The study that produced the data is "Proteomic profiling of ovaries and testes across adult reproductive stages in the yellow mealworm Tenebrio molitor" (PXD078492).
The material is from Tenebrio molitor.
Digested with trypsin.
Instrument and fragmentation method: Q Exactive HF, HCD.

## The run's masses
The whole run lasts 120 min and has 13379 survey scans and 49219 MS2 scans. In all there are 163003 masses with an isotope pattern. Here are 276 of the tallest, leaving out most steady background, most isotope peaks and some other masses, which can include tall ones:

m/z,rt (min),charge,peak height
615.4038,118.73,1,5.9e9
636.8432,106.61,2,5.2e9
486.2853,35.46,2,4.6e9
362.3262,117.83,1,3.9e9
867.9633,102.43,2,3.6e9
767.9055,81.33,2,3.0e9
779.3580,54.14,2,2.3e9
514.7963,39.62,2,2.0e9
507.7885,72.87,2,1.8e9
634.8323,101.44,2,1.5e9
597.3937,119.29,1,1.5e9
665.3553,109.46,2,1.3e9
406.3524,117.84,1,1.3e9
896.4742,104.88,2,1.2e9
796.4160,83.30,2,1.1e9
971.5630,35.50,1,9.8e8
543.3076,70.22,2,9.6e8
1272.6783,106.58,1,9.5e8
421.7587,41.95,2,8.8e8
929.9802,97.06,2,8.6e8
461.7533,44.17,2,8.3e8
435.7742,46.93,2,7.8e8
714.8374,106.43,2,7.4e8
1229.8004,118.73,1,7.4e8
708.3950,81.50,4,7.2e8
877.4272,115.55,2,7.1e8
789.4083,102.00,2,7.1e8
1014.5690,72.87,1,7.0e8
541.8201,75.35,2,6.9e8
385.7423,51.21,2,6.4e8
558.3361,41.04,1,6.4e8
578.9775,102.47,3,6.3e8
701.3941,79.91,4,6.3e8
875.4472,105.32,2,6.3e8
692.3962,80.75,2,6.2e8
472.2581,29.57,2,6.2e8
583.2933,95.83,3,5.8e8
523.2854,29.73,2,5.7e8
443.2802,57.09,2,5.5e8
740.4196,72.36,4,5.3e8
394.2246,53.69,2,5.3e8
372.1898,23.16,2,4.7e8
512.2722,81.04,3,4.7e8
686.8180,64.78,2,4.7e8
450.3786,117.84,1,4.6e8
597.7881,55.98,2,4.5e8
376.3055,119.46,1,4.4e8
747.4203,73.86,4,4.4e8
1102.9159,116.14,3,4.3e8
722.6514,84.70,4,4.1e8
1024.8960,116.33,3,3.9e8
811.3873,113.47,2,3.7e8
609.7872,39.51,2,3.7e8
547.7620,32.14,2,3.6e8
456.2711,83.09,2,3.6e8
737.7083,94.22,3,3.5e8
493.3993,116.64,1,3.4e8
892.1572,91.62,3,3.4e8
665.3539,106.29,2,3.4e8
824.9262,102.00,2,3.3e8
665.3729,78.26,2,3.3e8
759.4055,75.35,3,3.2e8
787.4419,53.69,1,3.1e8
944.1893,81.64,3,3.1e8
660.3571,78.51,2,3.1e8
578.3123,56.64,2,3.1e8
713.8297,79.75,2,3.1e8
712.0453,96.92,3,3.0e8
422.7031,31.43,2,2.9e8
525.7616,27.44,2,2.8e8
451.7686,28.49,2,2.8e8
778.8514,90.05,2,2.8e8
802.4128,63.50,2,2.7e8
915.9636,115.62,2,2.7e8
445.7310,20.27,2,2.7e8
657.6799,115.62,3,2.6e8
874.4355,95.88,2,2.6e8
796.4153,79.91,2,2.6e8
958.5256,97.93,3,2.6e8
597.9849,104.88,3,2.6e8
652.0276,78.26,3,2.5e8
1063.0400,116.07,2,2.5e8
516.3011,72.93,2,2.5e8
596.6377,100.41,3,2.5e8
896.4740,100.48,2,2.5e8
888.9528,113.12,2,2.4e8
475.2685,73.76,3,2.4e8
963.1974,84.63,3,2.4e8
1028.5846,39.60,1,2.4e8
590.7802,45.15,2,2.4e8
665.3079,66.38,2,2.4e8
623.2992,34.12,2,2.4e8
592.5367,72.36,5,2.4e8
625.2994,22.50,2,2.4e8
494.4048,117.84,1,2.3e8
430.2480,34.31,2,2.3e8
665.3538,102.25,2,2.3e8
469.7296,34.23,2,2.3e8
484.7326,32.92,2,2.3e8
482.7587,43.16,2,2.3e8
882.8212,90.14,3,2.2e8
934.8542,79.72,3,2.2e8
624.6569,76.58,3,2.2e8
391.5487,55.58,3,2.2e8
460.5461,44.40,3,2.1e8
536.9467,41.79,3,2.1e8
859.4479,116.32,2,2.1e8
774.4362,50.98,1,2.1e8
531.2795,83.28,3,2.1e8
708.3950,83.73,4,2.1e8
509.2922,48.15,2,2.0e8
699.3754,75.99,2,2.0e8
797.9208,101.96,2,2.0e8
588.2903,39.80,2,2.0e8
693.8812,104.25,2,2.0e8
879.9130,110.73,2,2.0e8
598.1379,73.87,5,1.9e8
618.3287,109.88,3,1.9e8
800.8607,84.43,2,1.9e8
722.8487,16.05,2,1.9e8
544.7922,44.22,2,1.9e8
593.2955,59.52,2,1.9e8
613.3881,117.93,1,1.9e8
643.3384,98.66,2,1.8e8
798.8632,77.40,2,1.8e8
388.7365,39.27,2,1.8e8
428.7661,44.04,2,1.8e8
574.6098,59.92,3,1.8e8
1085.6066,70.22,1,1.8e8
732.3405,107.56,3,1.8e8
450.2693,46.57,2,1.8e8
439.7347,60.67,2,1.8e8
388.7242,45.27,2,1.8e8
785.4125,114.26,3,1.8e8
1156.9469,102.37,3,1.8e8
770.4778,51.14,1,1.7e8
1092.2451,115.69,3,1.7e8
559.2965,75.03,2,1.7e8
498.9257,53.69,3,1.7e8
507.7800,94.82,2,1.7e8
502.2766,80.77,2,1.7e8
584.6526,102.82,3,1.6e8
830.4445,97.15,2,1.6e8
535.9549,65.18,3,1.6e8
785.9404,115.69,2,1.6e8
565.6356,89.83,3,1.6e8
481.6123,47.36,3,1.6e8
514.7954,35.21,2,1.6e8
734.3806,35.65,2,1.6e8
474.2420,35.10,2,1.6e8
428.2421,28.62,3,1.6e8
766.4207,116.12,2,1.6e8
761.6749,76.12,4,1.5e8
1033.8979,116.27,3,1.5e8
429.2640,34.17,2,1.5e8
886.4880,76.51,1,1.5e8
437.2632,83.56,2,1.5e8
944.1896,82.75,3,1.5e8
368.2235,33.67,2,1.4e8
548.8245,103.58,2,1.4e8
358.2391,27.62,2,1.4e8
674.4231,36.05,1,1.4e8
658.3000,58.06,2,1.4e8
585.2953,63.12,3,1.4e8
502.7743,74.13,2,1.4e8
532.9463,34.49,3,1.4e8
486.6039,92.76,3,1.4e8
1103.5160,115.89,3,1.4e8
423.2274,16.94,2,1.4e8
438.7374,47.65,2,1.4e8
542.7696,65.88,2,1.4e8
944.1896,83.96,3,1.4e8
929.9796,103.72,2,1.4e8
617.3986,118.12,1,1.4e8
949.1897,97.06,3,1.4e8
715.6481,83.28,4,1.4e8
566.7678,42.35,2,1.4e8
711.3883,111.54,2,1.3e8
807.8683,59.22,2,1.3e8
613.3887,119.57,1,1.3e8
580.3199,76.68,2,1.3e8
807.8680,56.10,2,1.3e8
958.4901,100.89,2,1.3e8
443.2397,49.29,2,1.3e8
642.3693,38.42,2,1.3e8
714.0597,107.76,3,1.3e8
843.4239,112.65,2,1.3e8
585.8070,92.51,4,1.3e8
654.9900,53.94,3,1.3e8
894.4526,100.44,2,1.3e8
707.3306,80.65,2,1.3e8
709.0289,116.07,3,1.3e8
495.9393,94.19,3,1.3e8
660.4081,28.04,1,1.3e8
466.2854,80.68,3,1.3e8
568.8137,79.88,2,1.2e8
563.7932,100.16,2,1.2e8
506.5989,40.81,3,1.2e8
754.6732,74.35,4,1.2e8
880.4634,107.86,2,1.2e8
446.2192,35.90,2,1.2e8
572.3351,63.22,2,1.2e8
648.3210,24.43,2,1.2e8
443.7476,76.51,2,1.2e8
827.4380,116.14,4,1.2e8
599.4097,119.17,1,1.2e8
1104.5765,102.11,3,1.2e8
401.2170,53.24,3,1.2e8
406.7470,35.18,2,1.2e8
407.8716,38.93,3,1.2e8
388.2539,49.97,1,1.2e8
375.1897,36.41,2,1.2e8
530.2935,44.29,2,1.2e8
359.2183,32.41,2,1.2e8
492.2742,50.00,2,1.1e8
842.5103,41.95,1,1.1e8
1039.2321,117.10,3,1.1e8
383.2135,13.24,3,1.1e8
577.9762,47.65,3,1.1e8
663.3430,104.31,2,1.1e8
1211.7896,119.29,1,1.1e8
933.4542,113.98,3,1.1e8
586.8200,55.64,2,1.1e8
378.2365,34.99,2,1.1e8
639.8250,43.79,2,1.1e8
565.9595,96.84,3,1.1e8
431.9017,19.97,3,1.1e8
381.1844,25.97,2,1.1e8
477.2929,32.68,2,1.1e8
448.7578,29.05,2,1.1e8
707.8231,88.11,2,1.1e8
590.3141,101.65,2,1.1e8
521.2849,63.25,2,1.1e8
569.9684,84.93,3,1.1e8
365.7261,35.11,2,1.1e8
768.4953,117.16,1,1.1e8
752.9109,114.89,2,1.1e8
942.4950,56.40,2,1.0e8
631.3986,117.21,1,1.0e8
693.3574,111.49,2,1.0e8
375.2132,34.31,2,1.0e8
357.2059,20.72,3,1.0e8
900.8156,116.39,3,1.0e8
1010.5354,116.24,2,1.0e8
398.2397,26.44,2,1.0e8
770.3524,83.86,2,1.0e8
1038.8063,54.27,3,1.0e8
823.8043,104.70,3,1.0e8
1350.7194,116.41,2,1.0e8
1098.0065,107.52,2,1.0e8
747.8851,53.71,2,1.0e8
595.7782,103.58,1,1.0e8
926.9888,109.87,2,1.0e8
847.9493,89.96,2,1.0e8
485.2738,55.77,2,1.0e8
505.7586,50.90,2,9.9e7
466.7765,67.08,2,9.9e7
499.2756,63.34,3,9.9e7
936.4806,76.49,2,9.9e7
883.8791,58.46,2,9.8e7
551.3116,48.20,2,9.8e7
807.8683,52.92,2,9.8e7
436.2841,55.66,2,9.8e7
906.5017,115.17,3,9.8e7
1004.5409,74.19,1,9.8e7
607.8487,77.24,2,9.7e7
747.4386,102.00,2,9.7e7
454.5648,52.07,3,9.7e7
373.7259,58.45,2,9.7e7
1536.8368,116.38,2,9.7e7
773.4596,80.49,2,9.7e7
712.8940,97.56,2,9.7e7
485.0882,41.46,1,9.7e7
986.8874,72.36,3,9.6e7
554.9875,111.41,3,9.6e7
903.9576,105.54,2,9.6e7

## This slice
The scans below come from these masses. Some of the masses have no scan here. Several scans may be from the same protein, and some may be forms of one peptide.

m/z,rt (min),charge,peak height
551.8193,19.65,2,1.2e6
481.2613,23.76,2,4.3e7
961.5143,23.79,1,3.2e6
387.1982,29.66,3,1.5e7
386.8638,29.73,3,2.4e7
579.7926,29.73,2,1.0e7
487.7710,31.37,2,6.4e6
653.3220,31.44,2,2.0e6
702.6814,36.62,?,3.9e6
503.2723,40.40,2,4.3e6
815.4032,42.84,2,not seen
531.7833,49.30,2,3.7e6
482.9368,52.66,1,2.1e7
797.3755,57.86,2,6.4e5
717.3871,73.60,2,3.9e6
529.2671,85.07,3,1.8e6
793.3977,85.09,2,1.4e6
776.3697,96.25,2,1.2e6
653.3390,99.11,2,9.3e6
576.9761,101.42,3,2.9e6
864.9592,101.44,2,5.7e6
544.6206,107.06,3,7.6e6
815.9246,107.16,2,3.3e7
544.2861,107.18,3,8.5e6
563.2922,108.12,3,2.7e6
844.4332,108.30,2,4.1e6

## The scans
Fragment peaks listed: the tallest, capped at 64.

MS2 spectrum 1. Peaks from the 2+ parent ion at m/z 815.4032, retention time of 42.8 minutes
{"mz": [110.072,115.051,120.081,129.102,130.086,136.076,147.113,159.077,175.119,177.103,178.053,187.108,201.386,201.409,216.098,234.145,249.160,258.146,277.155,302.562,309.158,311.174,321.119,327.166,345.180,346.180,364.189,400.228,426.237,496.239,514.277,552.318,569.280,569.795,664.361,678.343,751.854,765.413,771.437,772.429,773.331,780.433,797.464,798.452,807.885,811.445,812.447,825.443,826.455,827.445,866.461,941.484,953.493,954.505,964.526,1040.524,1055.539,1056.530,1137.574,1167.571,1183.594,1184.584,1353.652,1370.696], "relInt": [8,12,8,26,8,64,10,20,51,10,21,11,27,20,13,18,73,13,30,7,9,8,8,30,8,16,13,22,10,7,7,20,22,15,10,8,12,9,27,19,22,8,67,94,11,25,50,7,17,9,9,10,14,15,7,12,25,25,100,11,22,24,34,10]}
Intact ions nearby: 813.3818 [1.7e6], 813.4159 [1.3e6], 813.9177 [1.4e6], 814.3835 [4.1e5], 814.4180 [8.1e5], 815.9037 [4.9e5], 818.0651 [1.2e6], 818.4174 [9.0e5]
Fragment matches: y11 (1137.574), a2 (249.160), imm Y (136.076), y1 (175.119), y13 (1353.652), b2 (277.155), b3-H2O (346.180), y9 M+1 (954.505), y9 (953.493), b3 (364.189), y10 (1040.524), y6 (664.361), y7 (765.413), y8 (866.461)
Ranking:
1. YISEPSSTTSTTVTR, probability 99%
Source protein: Calponin-homology (CH) domain-containing protein (GEV33_008308, A0A8J6HGW0)

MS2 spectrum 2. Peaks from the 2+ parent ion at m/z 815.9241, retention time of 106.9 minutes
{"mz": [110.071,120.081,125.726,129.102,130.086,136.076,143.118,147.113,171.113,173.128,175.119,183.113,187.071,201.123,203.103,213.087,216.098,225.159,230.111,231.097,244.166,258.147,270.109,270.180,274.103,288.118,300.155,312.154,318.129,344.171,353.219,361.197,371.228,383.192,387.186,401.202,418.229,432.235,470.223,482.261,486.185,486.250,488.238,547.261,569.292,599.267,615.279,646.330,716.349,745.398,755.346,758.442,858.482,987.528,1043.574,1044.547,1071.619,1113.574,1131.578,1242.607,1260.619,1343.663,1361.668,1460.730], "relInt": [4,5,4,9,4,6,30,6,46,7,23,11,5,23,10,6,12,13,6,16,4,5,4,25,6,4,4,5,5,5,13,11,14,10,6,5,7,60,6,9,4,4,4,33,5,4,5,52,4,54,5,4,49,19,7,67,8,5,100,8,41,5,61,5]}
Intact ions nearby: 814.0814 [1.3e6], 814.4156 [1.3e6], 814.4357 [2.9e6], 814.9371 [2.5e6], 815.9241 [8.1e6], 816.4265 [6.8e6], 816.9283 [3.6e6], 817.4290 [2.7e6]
Fragment matches: y10 (1131.578), y9 (1044.547), y12 (1361.668), y3 (432.235), y6 (745.398), y5 (646.330), y7 (858.482), b2 (171.113), y11 (1260.619), y4 (547.261), a2 (143.118), b3 (270.180), y1 (175.119), internal VT (201.123), y8 (987.528), internal TE (231.097), b4 (371.228), b4-H2O (353.219), internal VT-H2O (183.113), y2 (361.197), internal TE-CO (203.103), b5-H2O (482.261), y11-H2O (1242.607), internal VT-CO (173.128), internal SGEL (387.186), internal ESG (274.103), internal TE-H2O (213.087), internal TES (318.129), y12-H2O (1343.663), b6-H2O (569.292), y10-H2O (1113.574), internal GE (187.071), y2-NH3 (344.171), y13 (1460.730), internal GEL (300.155)
Ranking:
1. GLVTESGELVVDAWR, probability 99%
Source protein: Uncharacterized protein (GEV33_012749, A0A8J6H982)

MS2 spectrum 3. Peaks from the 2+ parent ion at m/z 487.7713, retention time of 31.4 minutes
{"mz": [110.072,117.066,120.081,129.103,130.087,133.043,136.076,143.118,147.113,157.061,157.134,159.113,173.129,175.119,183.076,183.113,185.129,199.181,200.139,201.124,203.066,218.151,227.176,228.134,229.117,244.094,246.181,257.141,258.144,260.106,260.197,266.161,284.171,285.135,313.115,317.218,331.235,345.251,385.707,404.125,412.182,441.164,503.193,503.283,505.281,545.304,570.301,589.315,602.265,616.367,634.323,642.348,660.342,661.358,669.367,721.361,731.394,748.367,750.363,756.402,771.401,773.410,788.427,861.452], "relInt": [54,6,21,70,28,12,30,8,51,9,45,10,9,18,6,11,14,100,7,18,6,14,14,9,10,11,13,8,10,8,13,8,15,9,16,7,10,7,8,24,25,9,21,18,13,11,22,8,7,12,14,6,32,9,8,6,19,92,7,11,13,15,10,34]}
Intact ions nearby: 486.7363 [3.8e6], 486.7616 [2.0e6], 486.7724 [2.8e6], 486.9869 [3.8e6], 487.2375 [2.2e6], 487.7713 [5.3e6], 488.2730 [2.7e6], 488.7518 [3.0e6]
Fragment matches: a2 (199.181), y6 (748.367), y1-H2O (129.103), y1 (147.113), y7 (861.452), y1-NH3 (130.087), internal NEC(cam) (404.125), internal NEC(cam)V (503.193), b2 (227.176), y5 (634.323), y4 (505.281), y2 (246.181), imm C(cam) (133.043), y3 (345.251)
Ranking:
1. IINEC(cam)VVK, probability 50%
2. ILNEC(cam)VVK, probability 50%
These differ only by I and L, which have the same mass.
Source protein: Uncharacterized protein (GEV33_012749, A0A8J6H982)

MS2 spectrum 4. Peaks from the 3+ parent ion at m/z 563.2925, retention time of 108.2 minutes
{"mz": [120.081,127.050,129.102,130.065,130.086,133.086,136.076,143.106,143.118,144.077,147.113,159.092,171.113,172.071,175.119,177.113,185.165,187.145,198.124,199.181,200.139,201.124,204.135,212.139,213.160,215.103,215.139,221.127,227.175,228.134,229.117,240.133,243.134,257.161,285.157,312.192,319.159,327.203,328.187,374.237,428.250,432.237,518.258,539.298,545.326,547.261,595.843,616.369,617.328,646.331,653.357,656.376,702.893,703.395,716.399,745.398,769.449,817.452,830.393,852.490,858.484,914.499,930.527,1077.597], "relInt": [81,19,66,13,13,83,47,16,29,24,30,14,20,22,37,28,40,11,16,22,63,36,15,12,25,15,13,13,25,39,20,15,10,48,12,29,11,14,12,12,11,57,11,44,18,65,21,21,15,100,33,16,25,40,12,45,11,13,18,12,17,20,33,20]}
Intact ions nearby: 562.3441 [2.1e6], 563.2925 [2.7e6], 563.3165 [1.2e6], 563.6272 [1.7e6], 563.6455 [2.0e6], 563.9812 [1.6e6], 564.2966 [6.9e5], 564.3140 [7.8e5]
Relative to scan 2, this peptide measures about 57.02 Da heavier. Shared peaks include that scan's y1, y3, y4, y5, y6 and y7. Shifted by that mass: that scan's b2 to 228.134, b3 to 327.203, b4 to 428.250.
Fragment matches: y5 (646.331), y4 (547.261), a2 (200.139), y3 (432.237), y6 (745.398), b2 (228.134), y1 (175.119), b8 (830.393), y7 (858.484), b3 (327.203), imm W (159.092), b4 (428.250)
Ranking:
1. (cam)-GLVTESGELVVDAWR, probability 70%
Source protein: Uncharacterized protein (GEV33_012749, A0A8J6H982), if the peptide is right

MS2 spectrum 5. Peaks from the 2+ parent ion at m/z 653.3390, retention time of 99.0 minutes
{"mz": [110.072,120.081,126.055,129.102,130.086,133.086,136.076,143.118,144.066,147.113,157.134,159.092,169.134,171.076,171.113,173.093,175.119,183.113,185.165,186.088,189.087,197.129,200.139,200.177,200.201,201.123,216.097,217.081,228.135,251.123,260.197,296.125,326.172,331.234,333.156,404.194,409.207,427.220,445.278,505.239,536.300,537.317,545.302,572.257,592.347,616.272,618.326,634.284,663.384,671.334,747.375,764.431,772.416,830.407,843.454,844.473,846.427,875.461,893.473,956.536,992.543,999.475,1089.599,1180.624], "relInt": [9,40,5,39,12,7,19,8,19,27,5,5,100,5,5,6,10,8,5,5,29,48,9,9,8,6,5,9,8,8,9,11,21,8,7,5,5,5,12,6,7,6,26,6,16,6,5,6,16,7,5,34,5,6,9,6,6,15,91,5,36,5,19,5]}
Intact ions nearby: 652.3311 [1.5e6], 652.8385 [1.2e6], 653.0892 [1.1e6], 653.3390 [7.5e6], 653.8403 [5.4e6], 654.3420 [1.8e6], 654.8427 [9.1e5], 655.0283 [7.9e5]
Fragment matches: internal PV-CO (169.134), y8 (893.473), internal PV (197.129), imm F (120.081), y1-H2O (129.102), y9 (992.543), y7 (764.431), a2 (189.087), y1 (147.113), y10++ (545.302), internal PVE (326.172), y10 (1089.599), y6 (663.384), y5 (592.347), y8-H2O (875.461), y1-NH3 (130.086), y4 (445.278), b3-H2O (296.125), y2 (260.197), b2 (217.081), y3 (331.234), internal AFN (333.156), y10-H2O++ (536.300), internal TA (173.093), internal TPVE (427.220), internal AFNA (404.194), internal NA (186.088)
Ranking:
1. DTPVETAFNALK, probability 99%
Source protein: a variant or close relative of Uncharacterized protein (GEV33_012749, A0A8J6H982)

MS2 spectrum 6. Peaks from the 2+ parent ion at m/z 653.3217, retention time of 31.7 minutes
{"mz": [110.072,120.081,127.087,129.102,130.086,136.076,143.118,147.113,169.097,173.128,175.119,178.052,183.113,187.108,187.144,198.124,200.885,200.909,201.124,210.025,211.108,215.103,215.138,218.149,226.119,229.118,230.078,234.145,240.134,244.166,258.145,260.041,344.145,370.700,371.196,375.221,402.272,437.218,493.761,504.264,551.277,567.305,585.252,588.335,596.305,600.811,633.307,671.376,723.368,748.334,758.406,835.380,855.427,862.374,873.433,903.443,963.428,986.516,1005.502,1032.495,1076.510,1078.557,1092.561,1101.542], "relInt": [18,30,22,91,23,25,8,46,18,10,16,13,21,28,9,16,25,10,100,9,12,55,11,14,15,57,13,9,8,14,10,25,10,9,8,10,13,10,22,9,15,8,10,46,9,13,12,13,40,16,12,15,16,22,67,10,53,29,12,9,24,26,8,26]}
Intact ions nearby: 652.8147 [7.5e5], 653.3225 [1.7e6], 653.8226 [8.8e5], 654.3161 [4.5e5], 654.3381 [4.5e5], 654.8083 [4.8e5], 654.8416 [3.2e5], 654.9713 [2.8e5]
Fragment matches: a2 (201.124), y1-H2O (129.102), b2 (229.118), y8 (963.428), y1 (147.113), y9 (1076.510), y1-NH3 (130.086), y7 (862.374), y6 (748.334), y5 (633.307), b2-H2O (211.108), y2-H2O (258.145), y3 (375.221), y4 (504.264)
Ranking:
1. EVITNDEEVEK picked at isotope +1, probability 90%
Source protein: Uncharacterized protein (GEV33_012749, A0A8J6H982)

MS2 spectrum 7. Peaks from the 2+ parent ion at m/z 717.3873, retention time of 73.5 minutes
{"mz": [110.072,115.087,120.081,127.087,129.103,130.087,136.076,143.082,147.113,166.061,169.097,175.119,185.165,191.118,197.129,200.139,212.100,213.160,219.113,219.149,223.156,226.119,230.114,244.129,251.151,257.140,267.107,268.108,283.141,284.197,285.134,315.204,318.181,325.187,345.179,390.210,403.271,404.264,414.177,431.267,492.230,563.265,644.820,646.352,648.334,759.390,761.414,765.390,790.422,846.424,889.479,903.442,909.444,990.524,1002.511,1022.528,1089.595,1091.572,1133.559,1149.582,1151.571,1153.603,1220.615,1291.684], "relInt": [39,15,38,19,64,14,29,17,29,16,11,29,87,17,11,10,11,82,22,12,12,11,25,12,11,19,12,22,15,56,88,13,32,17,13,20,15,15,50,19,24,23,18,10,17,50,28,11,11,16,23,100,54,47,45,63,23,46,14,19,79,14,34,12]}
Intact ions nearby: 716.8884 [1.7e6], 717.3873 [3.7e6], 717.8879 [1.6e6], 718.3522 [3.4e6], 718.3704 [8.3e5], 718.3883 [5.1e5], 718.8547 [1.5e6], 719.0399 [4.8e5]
Fragment matches: y9 (903.442), a2 (185.165), b2 (213.160), y1-H2O (129.103), b3 (284.197), y7 (759.390), y10 (1002.511), imm F (120.081), y12 (1220.615), internal VAF (318.181), y1 (147.113), y4 (492.230), y5 (563.265), y11 (1149.582), b4 (431.267), y8 (846.424), a4 (403.271), y1-NH3 (130.087), internal VGS (244.129), internal VGS-H2O (226.119)
Ranking:
1. IVAFVGSPVASEEK picked at isotope +1, probability 90%
Looks chimeric with: FHELGSFLDNTR (2+), giving y1 (175.119), b2 (285.134), y3 (390.210), b3 (414.177), y6 (765.390), y8 (909.444), y9 (1022.528), y10 (1151.571)

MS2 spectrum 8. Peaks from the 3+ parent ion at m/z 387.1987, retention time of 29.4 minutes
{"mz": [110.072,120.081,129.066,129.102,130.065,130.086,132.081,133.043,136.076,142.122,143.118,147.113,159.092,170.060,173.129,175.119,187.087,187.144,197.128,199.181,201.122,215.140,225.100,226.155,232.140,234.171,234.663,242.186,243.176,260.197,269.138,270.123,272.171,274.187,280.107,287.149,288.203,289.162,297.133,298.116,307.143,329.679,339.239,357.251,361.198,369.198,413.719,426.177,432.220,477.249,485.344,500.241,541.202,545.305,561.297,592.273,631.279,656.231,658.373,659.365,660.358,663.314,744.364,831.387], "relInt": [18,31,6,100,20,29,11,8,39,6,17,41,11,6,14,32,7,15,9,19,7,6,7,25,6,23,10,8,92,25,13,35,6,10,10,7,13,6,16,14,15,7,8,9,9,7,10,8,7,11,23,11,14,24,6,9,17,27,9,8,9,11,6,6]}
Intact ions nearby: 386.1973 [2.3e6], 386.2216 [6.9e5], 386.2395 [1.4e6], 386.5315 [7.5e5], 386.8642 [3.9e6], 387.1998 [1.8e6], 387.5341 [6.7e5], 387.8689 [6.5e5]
Fragment matches: y1-H2O (129.102), y4++ (243.176), y1 (147.113), y1-NH3 (130.086), b5-H2O (656.231), y2 (260.197), y4 (485.344), b2-H2O (297.133), b2-NH3 (298.116), b4-H2O (541.202), imm W (159.092), y7-H2O++ (413.719), y4-NH3++ (234.663), internal PKL (339.239), y2-H2O (242.186), b3-H2O (426.177), a2 (287.149)
Ranking:
1. QWEDDPKLK picked at isotope +1, probability 75%
Source protein: Uncharacterized protein (GEV33_012749, A0A8J6H982), if the peptide is right

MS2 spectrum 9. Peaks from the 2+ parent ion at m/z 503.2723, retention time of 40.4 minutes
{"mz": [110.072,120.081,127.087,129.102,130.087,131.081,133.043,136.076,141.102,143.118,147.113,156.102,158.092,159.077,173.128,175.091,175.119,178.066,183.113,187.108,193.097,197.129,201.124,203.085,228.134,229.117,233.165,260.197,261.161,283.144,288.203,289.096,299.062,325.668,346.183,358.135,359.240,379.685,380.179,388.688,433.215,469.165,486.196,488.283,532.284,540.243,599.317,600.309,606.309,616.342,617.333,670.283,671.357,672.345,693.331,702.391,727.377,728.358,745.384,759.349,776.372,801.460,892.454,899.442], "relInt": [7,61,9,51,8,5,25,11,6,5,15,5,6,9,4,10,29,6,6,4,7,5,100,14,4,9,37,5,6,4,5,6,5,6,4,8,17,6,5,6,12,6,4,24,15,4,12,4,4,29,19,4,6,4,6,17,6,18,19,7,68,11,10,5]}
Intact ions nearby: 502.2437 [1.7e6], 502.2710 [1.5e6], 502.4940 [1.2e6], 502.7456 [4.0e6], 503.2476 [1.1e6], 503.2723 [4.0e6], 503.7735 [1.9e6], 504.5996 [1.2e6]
Fragment matches: imm F (120.081), y1-H2O (129.102), a2 (233.165), y5 (616.342), y4 (488.283), y6 (745.384), y6-NH3 (728.358), y1 (147.113), y5-NH3 (599.317), y7 (892.454), y1-NH3 (130.087), y6-H2O (727.377), b2 (261.161)
Ranking:
1. LFEQNVQK, probability 90%

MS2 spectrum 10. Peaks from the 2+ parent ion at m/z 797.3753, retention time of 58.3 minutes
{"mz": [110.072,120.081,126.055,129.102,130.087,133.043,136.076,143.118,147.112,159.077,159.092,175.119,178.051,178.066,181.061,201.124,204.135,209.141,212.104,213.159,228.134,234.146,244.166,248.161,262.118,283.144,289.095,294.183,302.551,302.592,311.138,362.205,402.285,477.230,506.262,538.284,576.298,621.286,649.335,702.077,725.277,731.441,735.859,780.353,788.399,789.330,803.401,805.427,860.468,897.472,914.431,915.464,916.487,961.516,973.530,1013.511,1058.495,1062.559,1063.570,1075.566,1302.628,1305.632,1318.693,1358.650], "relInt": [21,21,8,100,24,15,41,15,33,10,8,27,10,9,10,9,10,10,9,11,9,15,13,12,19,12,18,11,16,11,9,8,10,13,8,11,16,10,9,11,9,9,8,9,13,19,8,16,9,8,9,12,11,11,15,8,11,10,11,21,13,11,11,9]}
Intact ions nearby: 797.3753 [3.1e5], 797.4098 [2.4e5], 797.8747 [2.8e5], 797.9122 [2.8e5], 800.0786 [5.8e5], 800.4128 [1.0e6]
Fragment matches: y1-H2O (129.102), y1 (147.112), y1-NH3 (130.087), b7 (789.330), b2 (289.095), y7 (805.427), a1 (133.043), y7-NH3 (788.399), y2 (248.161), y9 (961.516), y10 M+1 (1063.570), y12 (1305.632), y10 (1062.559)
Ranking:
1. C(cam)QNETGVSDELLTK, probability 90%
Source protein: Uncharacterized protein (GEV33_012749, A0A8J6H982)

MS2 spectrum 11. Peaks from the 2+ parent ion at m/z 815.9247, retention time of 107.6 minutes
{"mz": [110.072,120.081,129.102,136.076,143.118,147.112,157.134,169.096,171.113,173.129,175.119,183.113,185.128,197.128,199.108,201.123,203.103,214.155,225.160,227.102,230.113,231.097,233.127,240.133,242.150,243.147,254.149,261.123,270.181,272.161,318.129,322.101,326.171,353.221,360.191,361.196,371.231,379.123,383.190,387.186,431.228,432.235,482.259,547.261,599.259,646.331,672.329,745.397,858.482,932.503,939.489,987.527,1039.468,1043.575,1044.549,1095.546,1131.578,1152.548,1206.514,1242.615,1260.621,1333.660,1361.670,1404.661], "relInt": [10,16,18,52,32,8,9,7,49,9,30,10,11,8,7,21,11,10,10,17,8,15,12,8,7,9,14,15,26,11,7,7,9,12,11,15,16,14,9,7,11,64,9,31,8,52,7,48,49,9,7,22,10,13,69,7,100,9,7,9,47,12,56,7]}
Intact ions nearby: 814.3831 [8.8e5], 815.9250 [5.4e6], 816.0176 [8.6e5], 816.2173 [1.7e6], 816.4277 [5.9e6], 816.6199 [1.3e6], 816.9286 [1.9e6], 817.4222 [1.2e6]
Same precursor as scan 2. Shared peaks include scan 2's y5, y6, y7, y8, y9, y10, y11 and y12.
Fragment matches: y10 (1131.578), y9 (1044.549), y3 (432.235), y12 (1361.670), y5 (646.331), b2 (171.113), y7 (858.482), y6 (745.397), y11 (1260.621), a2 (143.118), y4 (547.261), y1 (175.119), b3 (270.181), y8 (987.527), internal VT (201.123), b4 (371.231), internal TE (231.097), y2 (361.196), b4-H2O (353.221), internal TE-CO (203.103), internal VT-H2O (183.113), y11-H2O (1242.615), b5-H2O (482.259), internal VT-CO (173.129), internal SGEL (387.186), internal TES (318.129), y12-H2O++ (672.329)
Ranking:
1. GLVTESGELVVDAWR, probability 99%
Source protein: Uncharacterized protein (GEV33_012749, A0A8J6H982)

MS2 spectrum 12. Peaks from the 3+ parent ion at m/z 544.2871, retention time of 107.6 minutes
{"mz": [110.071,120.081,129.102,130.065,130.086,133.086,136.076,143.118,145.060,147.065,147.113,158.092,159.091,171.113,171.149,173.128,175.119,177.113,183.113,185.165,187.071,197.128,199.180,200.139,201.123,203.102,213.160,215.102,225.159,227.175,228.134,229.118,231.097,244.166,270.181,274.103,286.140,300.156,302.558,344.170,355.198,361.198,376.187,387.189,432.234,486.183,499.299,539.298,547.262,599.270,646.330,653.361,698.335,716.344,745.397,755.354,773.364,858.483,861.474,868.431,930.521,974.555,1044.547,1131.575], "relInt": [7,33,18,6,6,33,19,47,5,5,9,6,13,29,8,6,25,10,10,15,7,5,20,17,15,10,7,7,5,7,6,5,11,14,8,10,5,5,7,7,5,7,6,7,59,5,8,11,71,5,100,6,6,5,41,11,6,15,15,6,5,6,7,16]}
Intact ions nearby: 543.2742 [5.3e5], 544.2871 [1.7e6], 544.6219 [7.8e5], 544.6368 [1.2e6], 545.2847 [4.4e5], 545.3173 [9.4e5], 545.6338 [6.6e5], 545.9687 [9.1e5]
The same neutral mass as scan 11, at another charge and at about the same time. The peaks in common include scan 11's y2, y3, y4, y5, y6, y7, y9 and y10.
Fragment matches: y5 (646.330), y4 (547.262), y3 (432.234), a2 (143.118), y6 (745.397), b2 (171.113), y1 (175.119), y10 (1131.575), y7 (858.483), internal LV-CO (185.165), internal VT (201.123), imm W (159.091), internal TE (231.097), b8-H2O (755.354), internal VT-H2O (183.113), internal ESG (274.103), internal TE-CO (203.102), b3 (270.181), y9 (1044.547), internal GE (187.071), internal VD (215.102), internal SGEL (387.189), y2-NH3 (344.170), y2 (361.198), internal LV (213.160), b8 (773.364), y1-NH3 (158.092), internal VT-CO (173.128), internal VDA (286.140), internal GEL (300.156), internal SG (145.060)
Ranking:
1. GLVTESGELVVDAWR, probability 99%
Source protein: Uncharacterized protein (GEV33_012749, A0A8J6H982)

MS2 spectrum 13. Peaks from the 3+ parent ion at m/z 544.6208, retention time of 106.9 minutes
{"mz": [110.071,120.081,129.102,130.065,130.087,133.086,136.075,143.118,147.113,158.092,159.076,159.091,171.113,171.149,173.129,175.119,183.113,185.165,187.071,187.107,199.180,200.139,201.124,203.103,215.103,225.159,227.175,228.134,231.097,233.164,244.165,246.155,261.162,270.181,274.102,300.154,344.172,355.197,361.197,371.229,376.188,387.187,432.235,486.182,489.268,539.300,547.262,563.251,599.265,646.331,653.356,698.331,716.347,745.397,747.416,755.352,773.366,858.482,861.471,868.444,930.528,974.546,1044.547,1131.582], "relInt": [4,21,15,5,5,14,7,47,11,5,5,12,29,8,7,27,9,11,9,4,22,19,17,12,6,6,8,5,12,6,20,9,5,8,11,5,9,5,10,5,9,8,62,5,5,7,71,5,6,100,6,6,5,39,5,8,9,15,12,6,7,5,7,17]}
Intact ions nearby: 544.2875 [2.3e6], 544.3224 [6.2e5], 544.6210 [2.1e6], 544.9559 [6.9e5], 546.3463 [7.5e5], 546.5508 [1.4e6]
Fragment matches: y5 (646.331), y4 (547.262), y3 (432.235), a2 (143.118), y6 (745.397), b2 (171.113), y1 (175.119), internal VT (201.124), y10 (1131.582), y7 (858.482), imm W (159.091), internal TE (231.097), internal TE-CO (203.103), internal ESG (274.102), y2 (361.197), internal VT-H2O (183.113), y2-NH3 (344.172), b8 (773.366), internal GE (187.071), b8-H2O (755.352), b3 (270.181), internal SGEL (387.187), y9 (1044.547), internal VT-CO (173.129), internal VD (215.103), b9-H2O (868.444), b4 (371.229), internal GEL (300.154), y1-NH3 (158.092), internal GE-CO (159.076), internal VD-CO (187.107)
Ranking:
1. GLVTESGELVVDAWR picked at isotope +1, probability 99%
Source protein: Uncharacterized protein (GEV33_012749, A0A8J6H982)

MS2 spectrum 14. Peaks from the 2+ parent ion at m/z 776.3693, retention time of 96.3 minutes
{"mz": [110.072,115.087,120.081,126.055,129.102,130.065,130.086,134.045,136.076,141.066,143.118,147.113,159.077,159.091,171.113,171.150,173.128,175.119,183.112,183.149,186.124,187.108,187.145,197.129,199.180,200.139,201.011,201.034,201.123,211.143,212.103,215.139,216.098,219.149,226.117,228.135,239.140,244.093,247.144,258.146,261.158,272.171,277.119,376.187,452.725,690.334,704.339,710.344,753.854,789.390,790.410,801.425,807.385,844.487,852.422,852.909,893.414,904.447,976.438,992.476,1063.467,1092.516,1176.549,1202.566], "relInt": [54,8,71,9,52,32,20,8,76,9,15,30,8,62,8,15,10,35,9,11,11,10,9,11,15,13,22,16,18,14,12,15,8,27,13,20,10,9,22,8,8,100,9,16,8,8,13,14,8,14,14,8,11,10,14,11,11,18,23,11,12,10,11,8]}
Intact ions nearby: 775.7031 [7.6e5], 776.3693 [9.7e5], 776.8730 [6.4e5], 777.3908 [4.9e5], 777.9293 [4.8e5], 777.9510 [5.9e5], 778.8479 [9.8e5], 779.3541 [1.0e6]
Fragment matches: y2 (272.171), imm F (120.081), y1 (175.119), a2 (219.149), y8 (976.438), b2 (247.144), b3 (376.187), y9 (1063.467), y10 (1176.549)
Ranking:
1. VFEISPEFDTDPR, probability 85%
Source protein: aspartate carbamoyltransferase (GEV33_010348, A0A8J6HCV1)

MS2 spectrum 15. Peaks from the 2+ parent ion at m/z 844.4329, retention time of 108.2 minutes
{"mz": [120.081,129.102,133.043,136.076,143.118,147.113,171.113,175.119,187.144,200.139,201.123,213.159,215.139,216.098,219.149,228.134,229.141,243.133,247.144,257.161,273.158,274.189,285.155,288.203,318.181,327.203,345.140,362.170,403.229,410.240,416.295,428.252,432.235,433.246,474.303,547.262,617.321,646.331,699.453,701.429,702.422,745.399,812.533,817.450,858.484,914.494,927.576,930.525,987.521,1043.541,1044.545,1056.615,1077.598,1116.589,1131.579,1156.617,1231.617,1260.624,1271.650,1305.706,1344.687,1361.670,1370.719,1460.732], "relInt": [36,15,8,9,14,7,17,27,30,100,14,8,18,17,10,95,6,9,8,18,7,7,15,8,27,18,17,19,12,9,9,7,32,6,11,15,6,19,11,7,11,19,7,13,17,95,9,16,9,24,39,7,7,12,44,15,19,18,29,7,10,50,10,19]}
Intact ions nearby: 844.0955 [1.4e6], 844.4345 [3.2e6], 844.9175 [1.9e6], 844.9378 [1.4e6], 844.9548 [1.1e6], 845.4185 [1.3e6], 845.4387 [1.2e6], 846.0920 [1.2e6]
Against scan 12, the neutral mass is about 57.01 Da heavier. The peaks in common include that scan's y1, y3, y4, y5, y6, y7, y9 and y10.
Fragment matches: a2 (200.139), b2 (228.134), y12 (1361.670), y10 (1131.579), y9 (1044.545), y3 (432.235), y1 (175.119), y13 (1460.732), y5 (646.331), y6 (745.399), internal EL-CO (215.139), b3 (327.203), y11 (1260.624), y7 (858.484), y4 (547.262), internal VT (201.123), y8 (987.521), internal EL (243.133), b4-H2O (410.240), internal LV (213.159), b4 (428.252)
Ranking:
1. (cam)-GLVTESGELVVDAWR, probability 70%
Source protein: Uncharacterized protein (GEV33_012749, A0A8J6H982), if the peptide is right

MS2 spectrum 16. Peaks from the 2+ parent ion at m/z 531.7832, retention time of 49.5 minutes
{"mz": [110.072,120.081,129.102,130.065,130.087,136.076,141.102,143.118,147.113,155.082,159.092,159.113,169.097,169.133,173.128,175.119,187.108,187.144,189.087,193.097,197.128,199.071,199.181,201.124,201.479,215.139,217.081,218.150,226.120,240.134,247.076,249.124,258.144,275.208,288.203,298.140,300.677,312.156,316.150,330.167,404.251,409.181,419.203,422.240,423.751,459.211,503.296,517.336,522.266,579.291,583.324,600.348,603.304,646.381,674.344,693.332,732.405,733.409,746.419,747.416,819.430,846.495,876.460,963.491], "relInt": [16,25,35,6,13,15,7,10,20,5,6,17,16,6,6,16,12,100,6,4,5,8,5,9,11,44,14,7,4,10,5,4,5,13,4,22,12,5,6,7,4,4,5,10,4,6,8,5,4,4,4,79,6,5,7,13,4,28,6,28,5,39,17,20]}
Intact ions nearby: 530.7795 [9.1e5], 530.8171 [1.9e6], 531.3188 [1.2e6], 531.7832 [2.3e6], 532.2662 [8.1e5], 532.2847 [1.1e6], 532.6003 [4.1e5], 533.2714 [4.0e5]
Fragment matches: y5 (600.348), y6 (747.416), imm F (120.081), b3-H2O (298.140), y8 (963.491), y7 (876.460), a2 (159.113), b2-H2O (169.097), y1 (175.119), y5++ (300.677), b2 (187.108), y4 (503.296), b3 (316.150), y5-NH3 (583.324), y2 (288.203)
Ranking:
1. VSEFPSQIR, probability 99%
Source protein: Calponin-homology (CH) domain-containing protein (GEV33_008308, A0A8J6HGW0)
Looks chimeric with: TLLSEIEKK (2+), giving y1 (147.113), b2 (215.139), y2 (275.208), y3 (404.251), y4 (517.336), y5 (646.381), y6 (733.409), y7 (846.495)

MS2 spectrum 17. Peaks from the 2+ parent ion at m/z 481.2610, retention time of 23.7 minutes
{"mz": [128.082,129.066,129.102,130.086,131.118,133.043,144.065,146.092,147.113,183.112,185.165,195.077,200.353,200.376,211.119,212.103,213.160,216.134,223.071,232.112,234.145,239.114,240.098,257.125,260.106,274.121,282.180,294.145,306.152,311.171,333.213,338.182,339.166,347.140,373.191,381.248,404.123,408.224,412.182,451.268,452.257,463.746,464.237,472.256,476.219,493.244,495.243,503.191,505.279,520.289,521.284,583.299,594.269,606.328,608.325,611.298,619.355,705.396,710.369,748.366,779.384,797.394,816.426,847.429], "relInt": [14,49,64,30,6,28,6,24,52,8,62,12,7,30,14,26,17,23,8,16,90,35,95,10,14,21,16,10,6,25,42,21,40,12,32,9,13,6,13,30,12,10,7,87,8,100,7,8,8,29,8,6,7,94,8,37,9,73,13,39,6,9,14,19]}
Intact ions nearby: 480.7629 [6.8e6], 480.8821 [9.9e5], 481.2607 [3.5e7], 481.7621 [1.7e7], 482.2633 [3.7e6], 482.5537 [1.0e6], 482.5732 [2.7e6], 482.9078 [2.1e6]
Fragment matches: y4 (493.244), b2-NH3 (240.098), y5 (606.328), y2 (234.145), p-H2O++ (472.256), y6 (705.396), y1-H2O (129.102), internal VL-CO (185.165), y1 (147.113), y3 (333.213), b3-NH3 (339.166), b5-H2O (611.298), b2-H2O (239.114), internal VLC(cam) (373.191), y1-NH3 (130.086), b4-H2O (451.268), imm C(cam) (133.043), y2-H2O (216.134), b3-H2O (338.182), internal LC(cam) (274.121), internal VL (213.160), internal C(cam)V-CO (232.112), internal C(cam)V (260.106), y7-NH3 (816.426), b6-H2O (710.369), internal C(cam)VS (347.140), b2 (257.125), b7-H2O (797.394), y4-NH3 (476.219), y7-H2O++ (408.224)
Ranking:
1. QQVLC(cam)VSK, probability 99%
Source protein: Uncharacterized protein (GEV33_012749, A0A8J6H982)

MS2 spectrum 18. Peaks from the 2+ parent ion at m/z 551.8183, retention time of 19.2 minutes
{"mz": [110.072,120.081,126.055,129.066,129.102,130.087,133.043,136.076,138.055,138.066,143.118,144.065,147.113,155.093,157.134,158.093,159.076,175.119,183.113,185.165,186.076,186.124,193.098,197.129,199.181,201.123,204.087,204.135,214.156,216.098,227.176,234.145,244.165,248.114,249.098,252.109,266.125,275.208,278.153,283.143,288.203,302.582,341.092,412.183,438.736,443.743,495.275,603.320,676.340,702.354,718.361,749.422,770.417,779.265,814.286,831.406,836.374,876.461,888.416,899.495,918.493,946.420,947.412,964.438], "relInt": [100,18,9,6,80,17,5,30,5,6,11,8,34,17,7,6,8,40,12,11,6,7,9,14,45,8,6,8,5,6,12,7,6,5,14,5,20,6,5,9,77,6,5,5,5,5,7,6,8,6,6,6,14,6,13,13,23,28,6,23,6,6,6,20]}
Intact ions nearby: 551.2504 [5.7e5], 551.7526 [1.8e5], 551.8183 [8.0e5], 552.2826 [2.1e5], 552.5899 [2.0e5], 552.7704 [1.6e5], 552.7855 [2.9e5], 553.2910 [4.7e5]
Fragment matches: y1-H2O (129.102), a2 (199.181), y1 (147.113), y7 (876.461), y1-NH3 (130.087), b2 (227.176), y8++ (495.275), y2 (275.208), imm C(cam) (133.043), y7++ (438.736)
Ranking:
1. IINEC(cam)VVKK, probability 30%
2. ILNEC(cam)VVKK, probability 30%
These differ only by I and L, which have the same mass.
Source protein: Uncharacterized protein (GEV33_012749, A0A8J6H982), if the peptide is right

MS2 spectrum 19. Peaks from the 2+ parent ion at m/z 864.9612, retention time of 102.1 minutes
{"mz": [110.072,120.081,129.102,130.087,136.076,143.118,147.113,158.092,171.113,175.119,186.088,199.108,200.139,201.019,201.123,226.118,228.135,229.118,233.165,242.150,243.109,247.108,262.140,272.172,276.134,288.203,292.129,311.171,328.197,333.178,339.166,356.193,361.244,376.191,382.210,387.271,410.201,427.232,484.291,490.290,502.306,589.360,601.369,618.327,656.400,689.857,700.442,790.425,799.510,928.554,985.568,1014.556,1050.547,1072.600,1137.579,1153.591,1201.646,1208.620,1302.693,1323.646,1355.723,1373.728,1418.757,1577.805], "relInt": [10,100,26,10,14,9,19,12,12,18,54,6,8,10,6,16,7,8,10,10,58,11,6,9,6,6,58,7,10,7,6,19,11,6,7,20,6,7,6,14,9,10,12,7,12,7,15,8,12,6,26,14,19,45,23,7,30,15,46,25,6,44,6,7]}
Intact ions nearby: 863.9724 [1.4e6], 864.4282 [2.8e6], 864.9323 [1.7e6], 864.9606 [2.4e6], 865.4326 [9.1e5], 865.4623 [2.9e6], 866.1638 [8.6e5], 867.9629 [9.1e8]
Fragment matches: b3 (243.109), b2 (186.088), y12 (1302.693), y10 (1072.600), y13 (1373.728), y11 (1201.646), y9 (985.568), y3 (387.271), b4 (356.193), y1 (175.119), y6 (700.442), y7 (799.510), a2 (158.092), y5 (601.369), internal GL (171.113), internal AGL (242.150), a4 (328.197), internal GL-CO (143.118), internal EV (229.118), b5 (427.232), y4-H2O (484.291), b4-NH3 (339.166), y8 (928.554), internal EV-CO (201.123), b5-NH3 (410.201), y2 (288.203), y13-H2O (1355.723)
Ranking:
1. NAGLATESGEVVVDVLR, probability 99%
Source protein: Uncharacterized protein (GEV33_012749, A0A8J6H982)
Looks chimeric with: SGFIDASGEFQVETIK (2+), giving y1 (147.113), b3 (292.129), y3 (361.244), y4 (490.290), y5 (589.360), y9 (1050.547), y10 (1137.579), y11 (1208.620), y12 (1323.646)

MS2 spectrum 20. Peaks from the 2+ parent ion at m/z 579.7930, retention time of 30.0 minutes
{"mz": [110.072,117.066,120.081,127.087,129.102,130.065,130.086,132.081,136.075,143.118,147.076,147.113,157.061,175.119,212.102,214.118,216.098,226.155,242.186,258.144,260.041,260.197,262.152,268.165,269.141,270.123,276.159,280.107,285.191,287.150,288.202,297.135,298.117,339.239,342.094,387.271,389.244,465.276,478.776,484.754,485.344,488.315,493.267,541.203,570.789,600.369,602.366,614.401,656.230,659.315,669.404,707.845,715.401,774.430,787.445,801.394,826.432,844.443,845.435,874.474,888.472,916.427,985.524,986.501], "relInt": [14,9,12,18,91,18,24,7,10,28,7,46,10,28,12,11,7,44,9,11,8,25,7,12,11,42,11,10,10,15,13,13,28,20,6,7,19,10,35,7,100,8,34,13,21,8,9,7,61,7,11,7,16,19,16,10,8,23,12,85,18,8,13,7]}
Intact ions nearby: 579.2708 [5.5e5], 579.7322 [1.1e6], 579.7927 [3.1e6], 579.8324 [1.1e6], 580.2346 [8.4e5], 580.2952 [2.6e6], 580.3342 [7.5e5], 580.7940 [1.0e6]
Fragment matches: y4 (485.344), y1-H2O (129.102), b5-H2O (656.230), y1 (147.113), b2-NH3 (298.117), y2 (260.197), y1-NH3 (130.086), y7 (844.443), p-H2O++ (570.789), internal PKL (339.239), y6 (715.401), a2 (287.150), b2-H2O (297.135), b4-H2O (541.203), y2-H2O (242.186), y5 (600.369), y7-H2O (826.432)
Ranking:
1. QWEDDPKLK, probability 99%
Source protein: Uncharacterized protein (GEV33_012749, A0A8J6H982)

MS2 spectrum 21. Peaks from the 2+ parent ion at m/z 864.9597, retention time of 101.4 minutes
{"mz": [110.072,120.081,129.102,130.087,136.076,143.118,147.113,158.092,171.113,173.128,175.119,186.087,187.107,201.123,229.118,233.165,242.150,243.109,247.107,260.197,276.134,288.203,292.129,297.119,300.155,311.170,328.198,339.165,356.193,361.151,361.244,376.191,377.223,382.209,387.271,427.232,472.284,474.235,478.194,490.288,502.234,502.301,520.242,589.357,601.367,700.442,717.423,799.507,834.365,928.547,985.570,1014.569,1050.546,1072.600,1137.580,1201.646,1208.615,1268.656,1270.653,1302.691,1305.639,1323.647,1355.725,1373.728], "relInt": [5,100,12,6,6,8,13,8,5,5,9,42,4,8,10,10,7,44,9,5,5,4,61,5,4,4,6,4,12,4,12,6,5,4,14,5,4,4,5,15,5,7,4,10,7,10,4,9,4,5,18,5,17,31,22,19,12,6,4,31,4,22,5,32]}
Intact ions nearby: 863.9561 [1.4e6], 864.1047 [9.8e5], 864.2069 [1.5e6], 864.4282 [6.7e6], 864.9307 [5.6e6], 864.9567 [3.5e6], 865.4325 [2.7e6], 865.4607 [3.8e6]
Same precursor as scan 19. The peaks in common include scan 19's y6, y7, y8, y9, y10, y11, y12 and y13.
Fragment matches: b3 (243.109), b2 (186.087), y13 (1373.728), y10 (1072.600), y12 (1302.691), y11 (1201.646), y9 (985.570), y3 (387.271), b4 (356.193), y6 (700.442), internal EV (229.118), y7 (799.507), y1 (175.119), a2 (158.092), internal GL-CO (143.118), internal EV-CO (201.123), y5 (601.367), y4 (502.301), internal AGL (242.150), a4 (328.198), internal GL (171.113), y8 (928.547), b5 (427.232), y13-H2O (1355.725), y2 (288.203), b4-NH3 (339.165)
Ranking:
1. NAGLATESGEVVVDVLR, probability 99%
Source protein: Uncharacterized protein (GEV33_012749, A0A8J6H982)
Looks chimeric with: SGFIDASGEFQVETIK (2+), giving y1 (147.113), y2 (260.197), b3 (292.129), y3 (361.244), y4 (490.288), b5 (520.242), y5 (589.357), y9 (1050.546), y10 (1137.580), y11 (1208.615), y12 (1323.647)

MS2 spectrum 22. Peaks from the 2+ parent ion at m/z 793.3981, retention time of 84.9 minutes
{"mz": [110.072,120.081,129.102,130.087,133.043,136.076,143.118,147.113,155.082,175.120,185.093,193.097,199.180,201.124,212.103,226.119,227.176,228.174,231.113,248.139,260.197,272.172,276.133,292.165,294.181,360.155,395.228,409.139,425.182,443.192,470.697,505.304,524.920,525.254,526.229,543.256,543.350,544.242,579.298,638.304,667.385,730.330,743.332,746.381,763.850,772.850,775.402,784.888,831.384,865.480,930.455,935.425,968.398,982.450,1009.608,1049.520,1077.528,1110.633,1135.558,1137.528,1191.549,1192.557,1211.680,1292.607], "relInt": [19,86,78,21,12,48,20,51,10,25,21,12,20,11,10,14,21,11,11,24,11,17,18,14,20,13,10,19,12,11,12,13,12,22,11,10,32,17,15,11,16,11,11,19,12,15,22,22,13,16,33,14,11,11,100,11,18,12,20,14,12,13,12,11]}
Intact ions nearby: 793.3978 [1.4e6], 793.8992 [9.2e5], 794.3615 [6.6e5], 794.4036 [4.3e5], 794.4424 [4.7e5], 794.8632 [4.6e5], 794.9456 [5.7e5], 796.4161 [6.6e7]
Fragment matches: imm F (120.081), y1-H2O (129.102), y1 (147.113), b8 (930.455), p-NH3++ (784.888), y1-NH3 (130.087), y2 (294.181), b9 (1077.528), b7 (831.384), b10 M+1 (1192.557), b10 (1191.549), b11 (1292.607), b6 (730.330), b11-NH3++ (638.304), a9 (1049.520), y3 (395.228)
Ranking:
1. RDTVEETVFNTFK, probability 99%
Source protein: Uncharacterized protein (GEV33_012749, A0A8J6H982)

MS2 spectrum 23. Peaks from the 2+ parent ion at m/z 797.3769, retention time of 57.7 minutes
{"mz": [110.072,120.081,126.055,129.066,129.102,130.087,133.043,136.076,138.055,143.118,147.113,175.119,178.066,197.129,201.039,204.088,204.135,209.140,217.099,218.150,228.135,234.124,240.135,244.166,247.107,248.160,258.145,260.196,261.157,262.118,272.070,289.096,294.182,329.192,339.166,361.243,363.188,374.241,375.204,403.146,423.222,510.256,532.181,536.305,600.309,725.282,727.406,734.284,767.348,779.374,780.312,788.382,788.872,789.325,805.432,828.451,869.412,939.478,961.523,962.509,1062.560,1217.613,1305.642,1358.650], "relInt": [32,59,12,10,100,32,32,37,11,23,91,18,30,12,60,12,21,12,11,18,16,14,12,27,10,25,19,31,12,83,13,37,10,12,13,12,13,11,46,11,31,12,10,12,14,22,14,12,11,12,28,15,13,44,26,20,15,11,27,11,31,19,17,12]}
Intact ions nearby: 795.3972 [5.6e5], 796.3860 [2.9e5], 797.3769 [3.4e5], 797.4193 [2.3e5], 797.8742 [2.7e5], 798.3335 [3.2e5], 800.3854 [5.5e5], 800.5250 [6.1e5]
The same precursor as scan 10. Shared peaks include scan 10's b2, b7, y1, y2, y7, y9, y10 and y12.
Fragment matches: y1-H2O (129.102), y1 (147.113), b7 (789.325), b2 (289.096), a1 (133.043), y1-NH3 (130.087), y10 (1062.560), y9 (961.523), y7 (805.432), y2 (248.160), internal TGV (258.145), y12 (1305.642), p-H2O++ (788.382), b2-NH3 (272.070), p-NH3++ (788.872), y3 (361.243), internal TGV-H2O (240.135), b3 (403.146), b4 (532.181)
Ranking:
1. C(cam)QNETGVSDELLTK, probability 99%
Source protein: Uncharacterized protein (GEV33_012749, A0A8J6H982)

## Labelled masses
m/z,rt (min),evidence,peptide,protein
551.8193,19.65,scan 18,IINEC(cam)VVKK (only a guess),"Uncharacterized protein (A0A8J6H982), if the peptide is right"
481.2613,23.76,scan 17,QQVLC(cam)VSK,Uncharacterized protein (A0A8J6H982)
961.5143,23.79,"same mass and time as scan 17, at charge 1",QQVLC(cam)VSK,Uncharacterized protein (A0A8J6H982)
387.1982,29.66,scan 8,QWEDDPKLK picked at isotope +1 (uncertain),"Uncharacterized protein (A0A8J6H982), if the peptide is right"
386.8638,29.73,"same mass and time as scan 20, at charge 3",QWEDDPKLK,Uncharacterized protein (A0A8J6H982)
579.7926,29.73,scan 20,QWEDDPKLK,Uncharacterized protein (A0A8J6H982)
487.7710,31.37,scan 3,IINEC(cam)VVK (I or L uncertain),Uncharacterized protein (A0A8J6H982)
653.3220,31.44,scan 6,EVITNDEEVEK picked at isotope +1,Uncharacterized protein (A0A8J6H982)
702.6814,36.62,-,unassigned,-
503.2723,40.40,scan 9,LFEQNVQK,-
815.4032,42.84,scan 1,YISEPSSTTSTTVTR,Calponin-homology (CH) domain-containing protein (A0A8J6HGW0)
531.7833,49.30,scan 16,VSEFPSQIR,Calponin-homology (CH) domain-containing protein (A0A8J6HGW0)
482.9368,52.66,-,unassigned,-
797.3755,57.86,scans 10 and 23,C(cam)QNETGVSDELLTK,Uncharacterized protein (A0A8J6H982)
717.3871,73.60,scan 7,IVAFVGSPVASEEK picked at isotope +1,-
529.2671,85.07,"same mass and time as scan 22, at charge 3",RDTVEETVFNTFK,Uncharacterized protein (A0A8J6H982)
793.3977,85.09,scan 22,RDTVEETVFNTFK,Uncharacterized protein (A0A8J6H982)
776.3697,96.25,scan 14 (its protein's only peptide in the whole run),VFEISPEFDTDPR,aspartate carbamoyltransferase (A0A8J6HCV1) (rests on one peptide)
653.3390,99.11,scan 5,DTPVETAFNALK,a variant or close relative of Uncharacterized protein (A0A8J6H982)
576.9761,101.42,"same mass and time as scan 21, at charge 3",NAGLATESGEVVVDVLR,Uncharacterized protein (A0A8J6H982)
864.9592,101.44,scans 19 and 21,NAGLATESGEVVVDVLR,Uncharacterized protein (A0A8J6H982)
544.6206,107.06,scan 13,GLVTESGELVVDAWR picked at isotope +1,Uncharacterized protein (A0A8J6H982)
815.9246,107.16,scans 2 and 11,GLVTESGELVVDAWR,Uncharacterized protein (A0A8J6H982)
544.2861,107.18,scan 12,GLVTESGELVVDAWR,Uncharacterized protein (A0A8J6H982)
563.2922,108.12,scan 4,(cam)-GLVTESGELVVDAWR (uncertain),"Uncharacterized protein (A0A8J6H982), if the peptide is right"
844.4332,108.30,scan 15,(cam)-GLVTESGELVVDAWR (uncertain),"Uncharacterized protein (A0A8J6H982), if the peptide is right"

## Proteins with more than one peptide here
- Scans 1 and 16: 2 peptides of Calponin-homology (CH) domain-containing protein (GEV33_008308, A0A8J6HGW0). These scans cover residues 347-361 and 1159-1167 of its 4920 residues.
- Scans 2, 3, 5, 6, 10, 11, 12, 13, 17, 19, 20, 21, 22 and 23: 9 peptides of Uncharacterized protein (GEV33_012749, A0A8J6H982) or of its close relatives. Scans 4, 8, 15 and 18 may belong here too.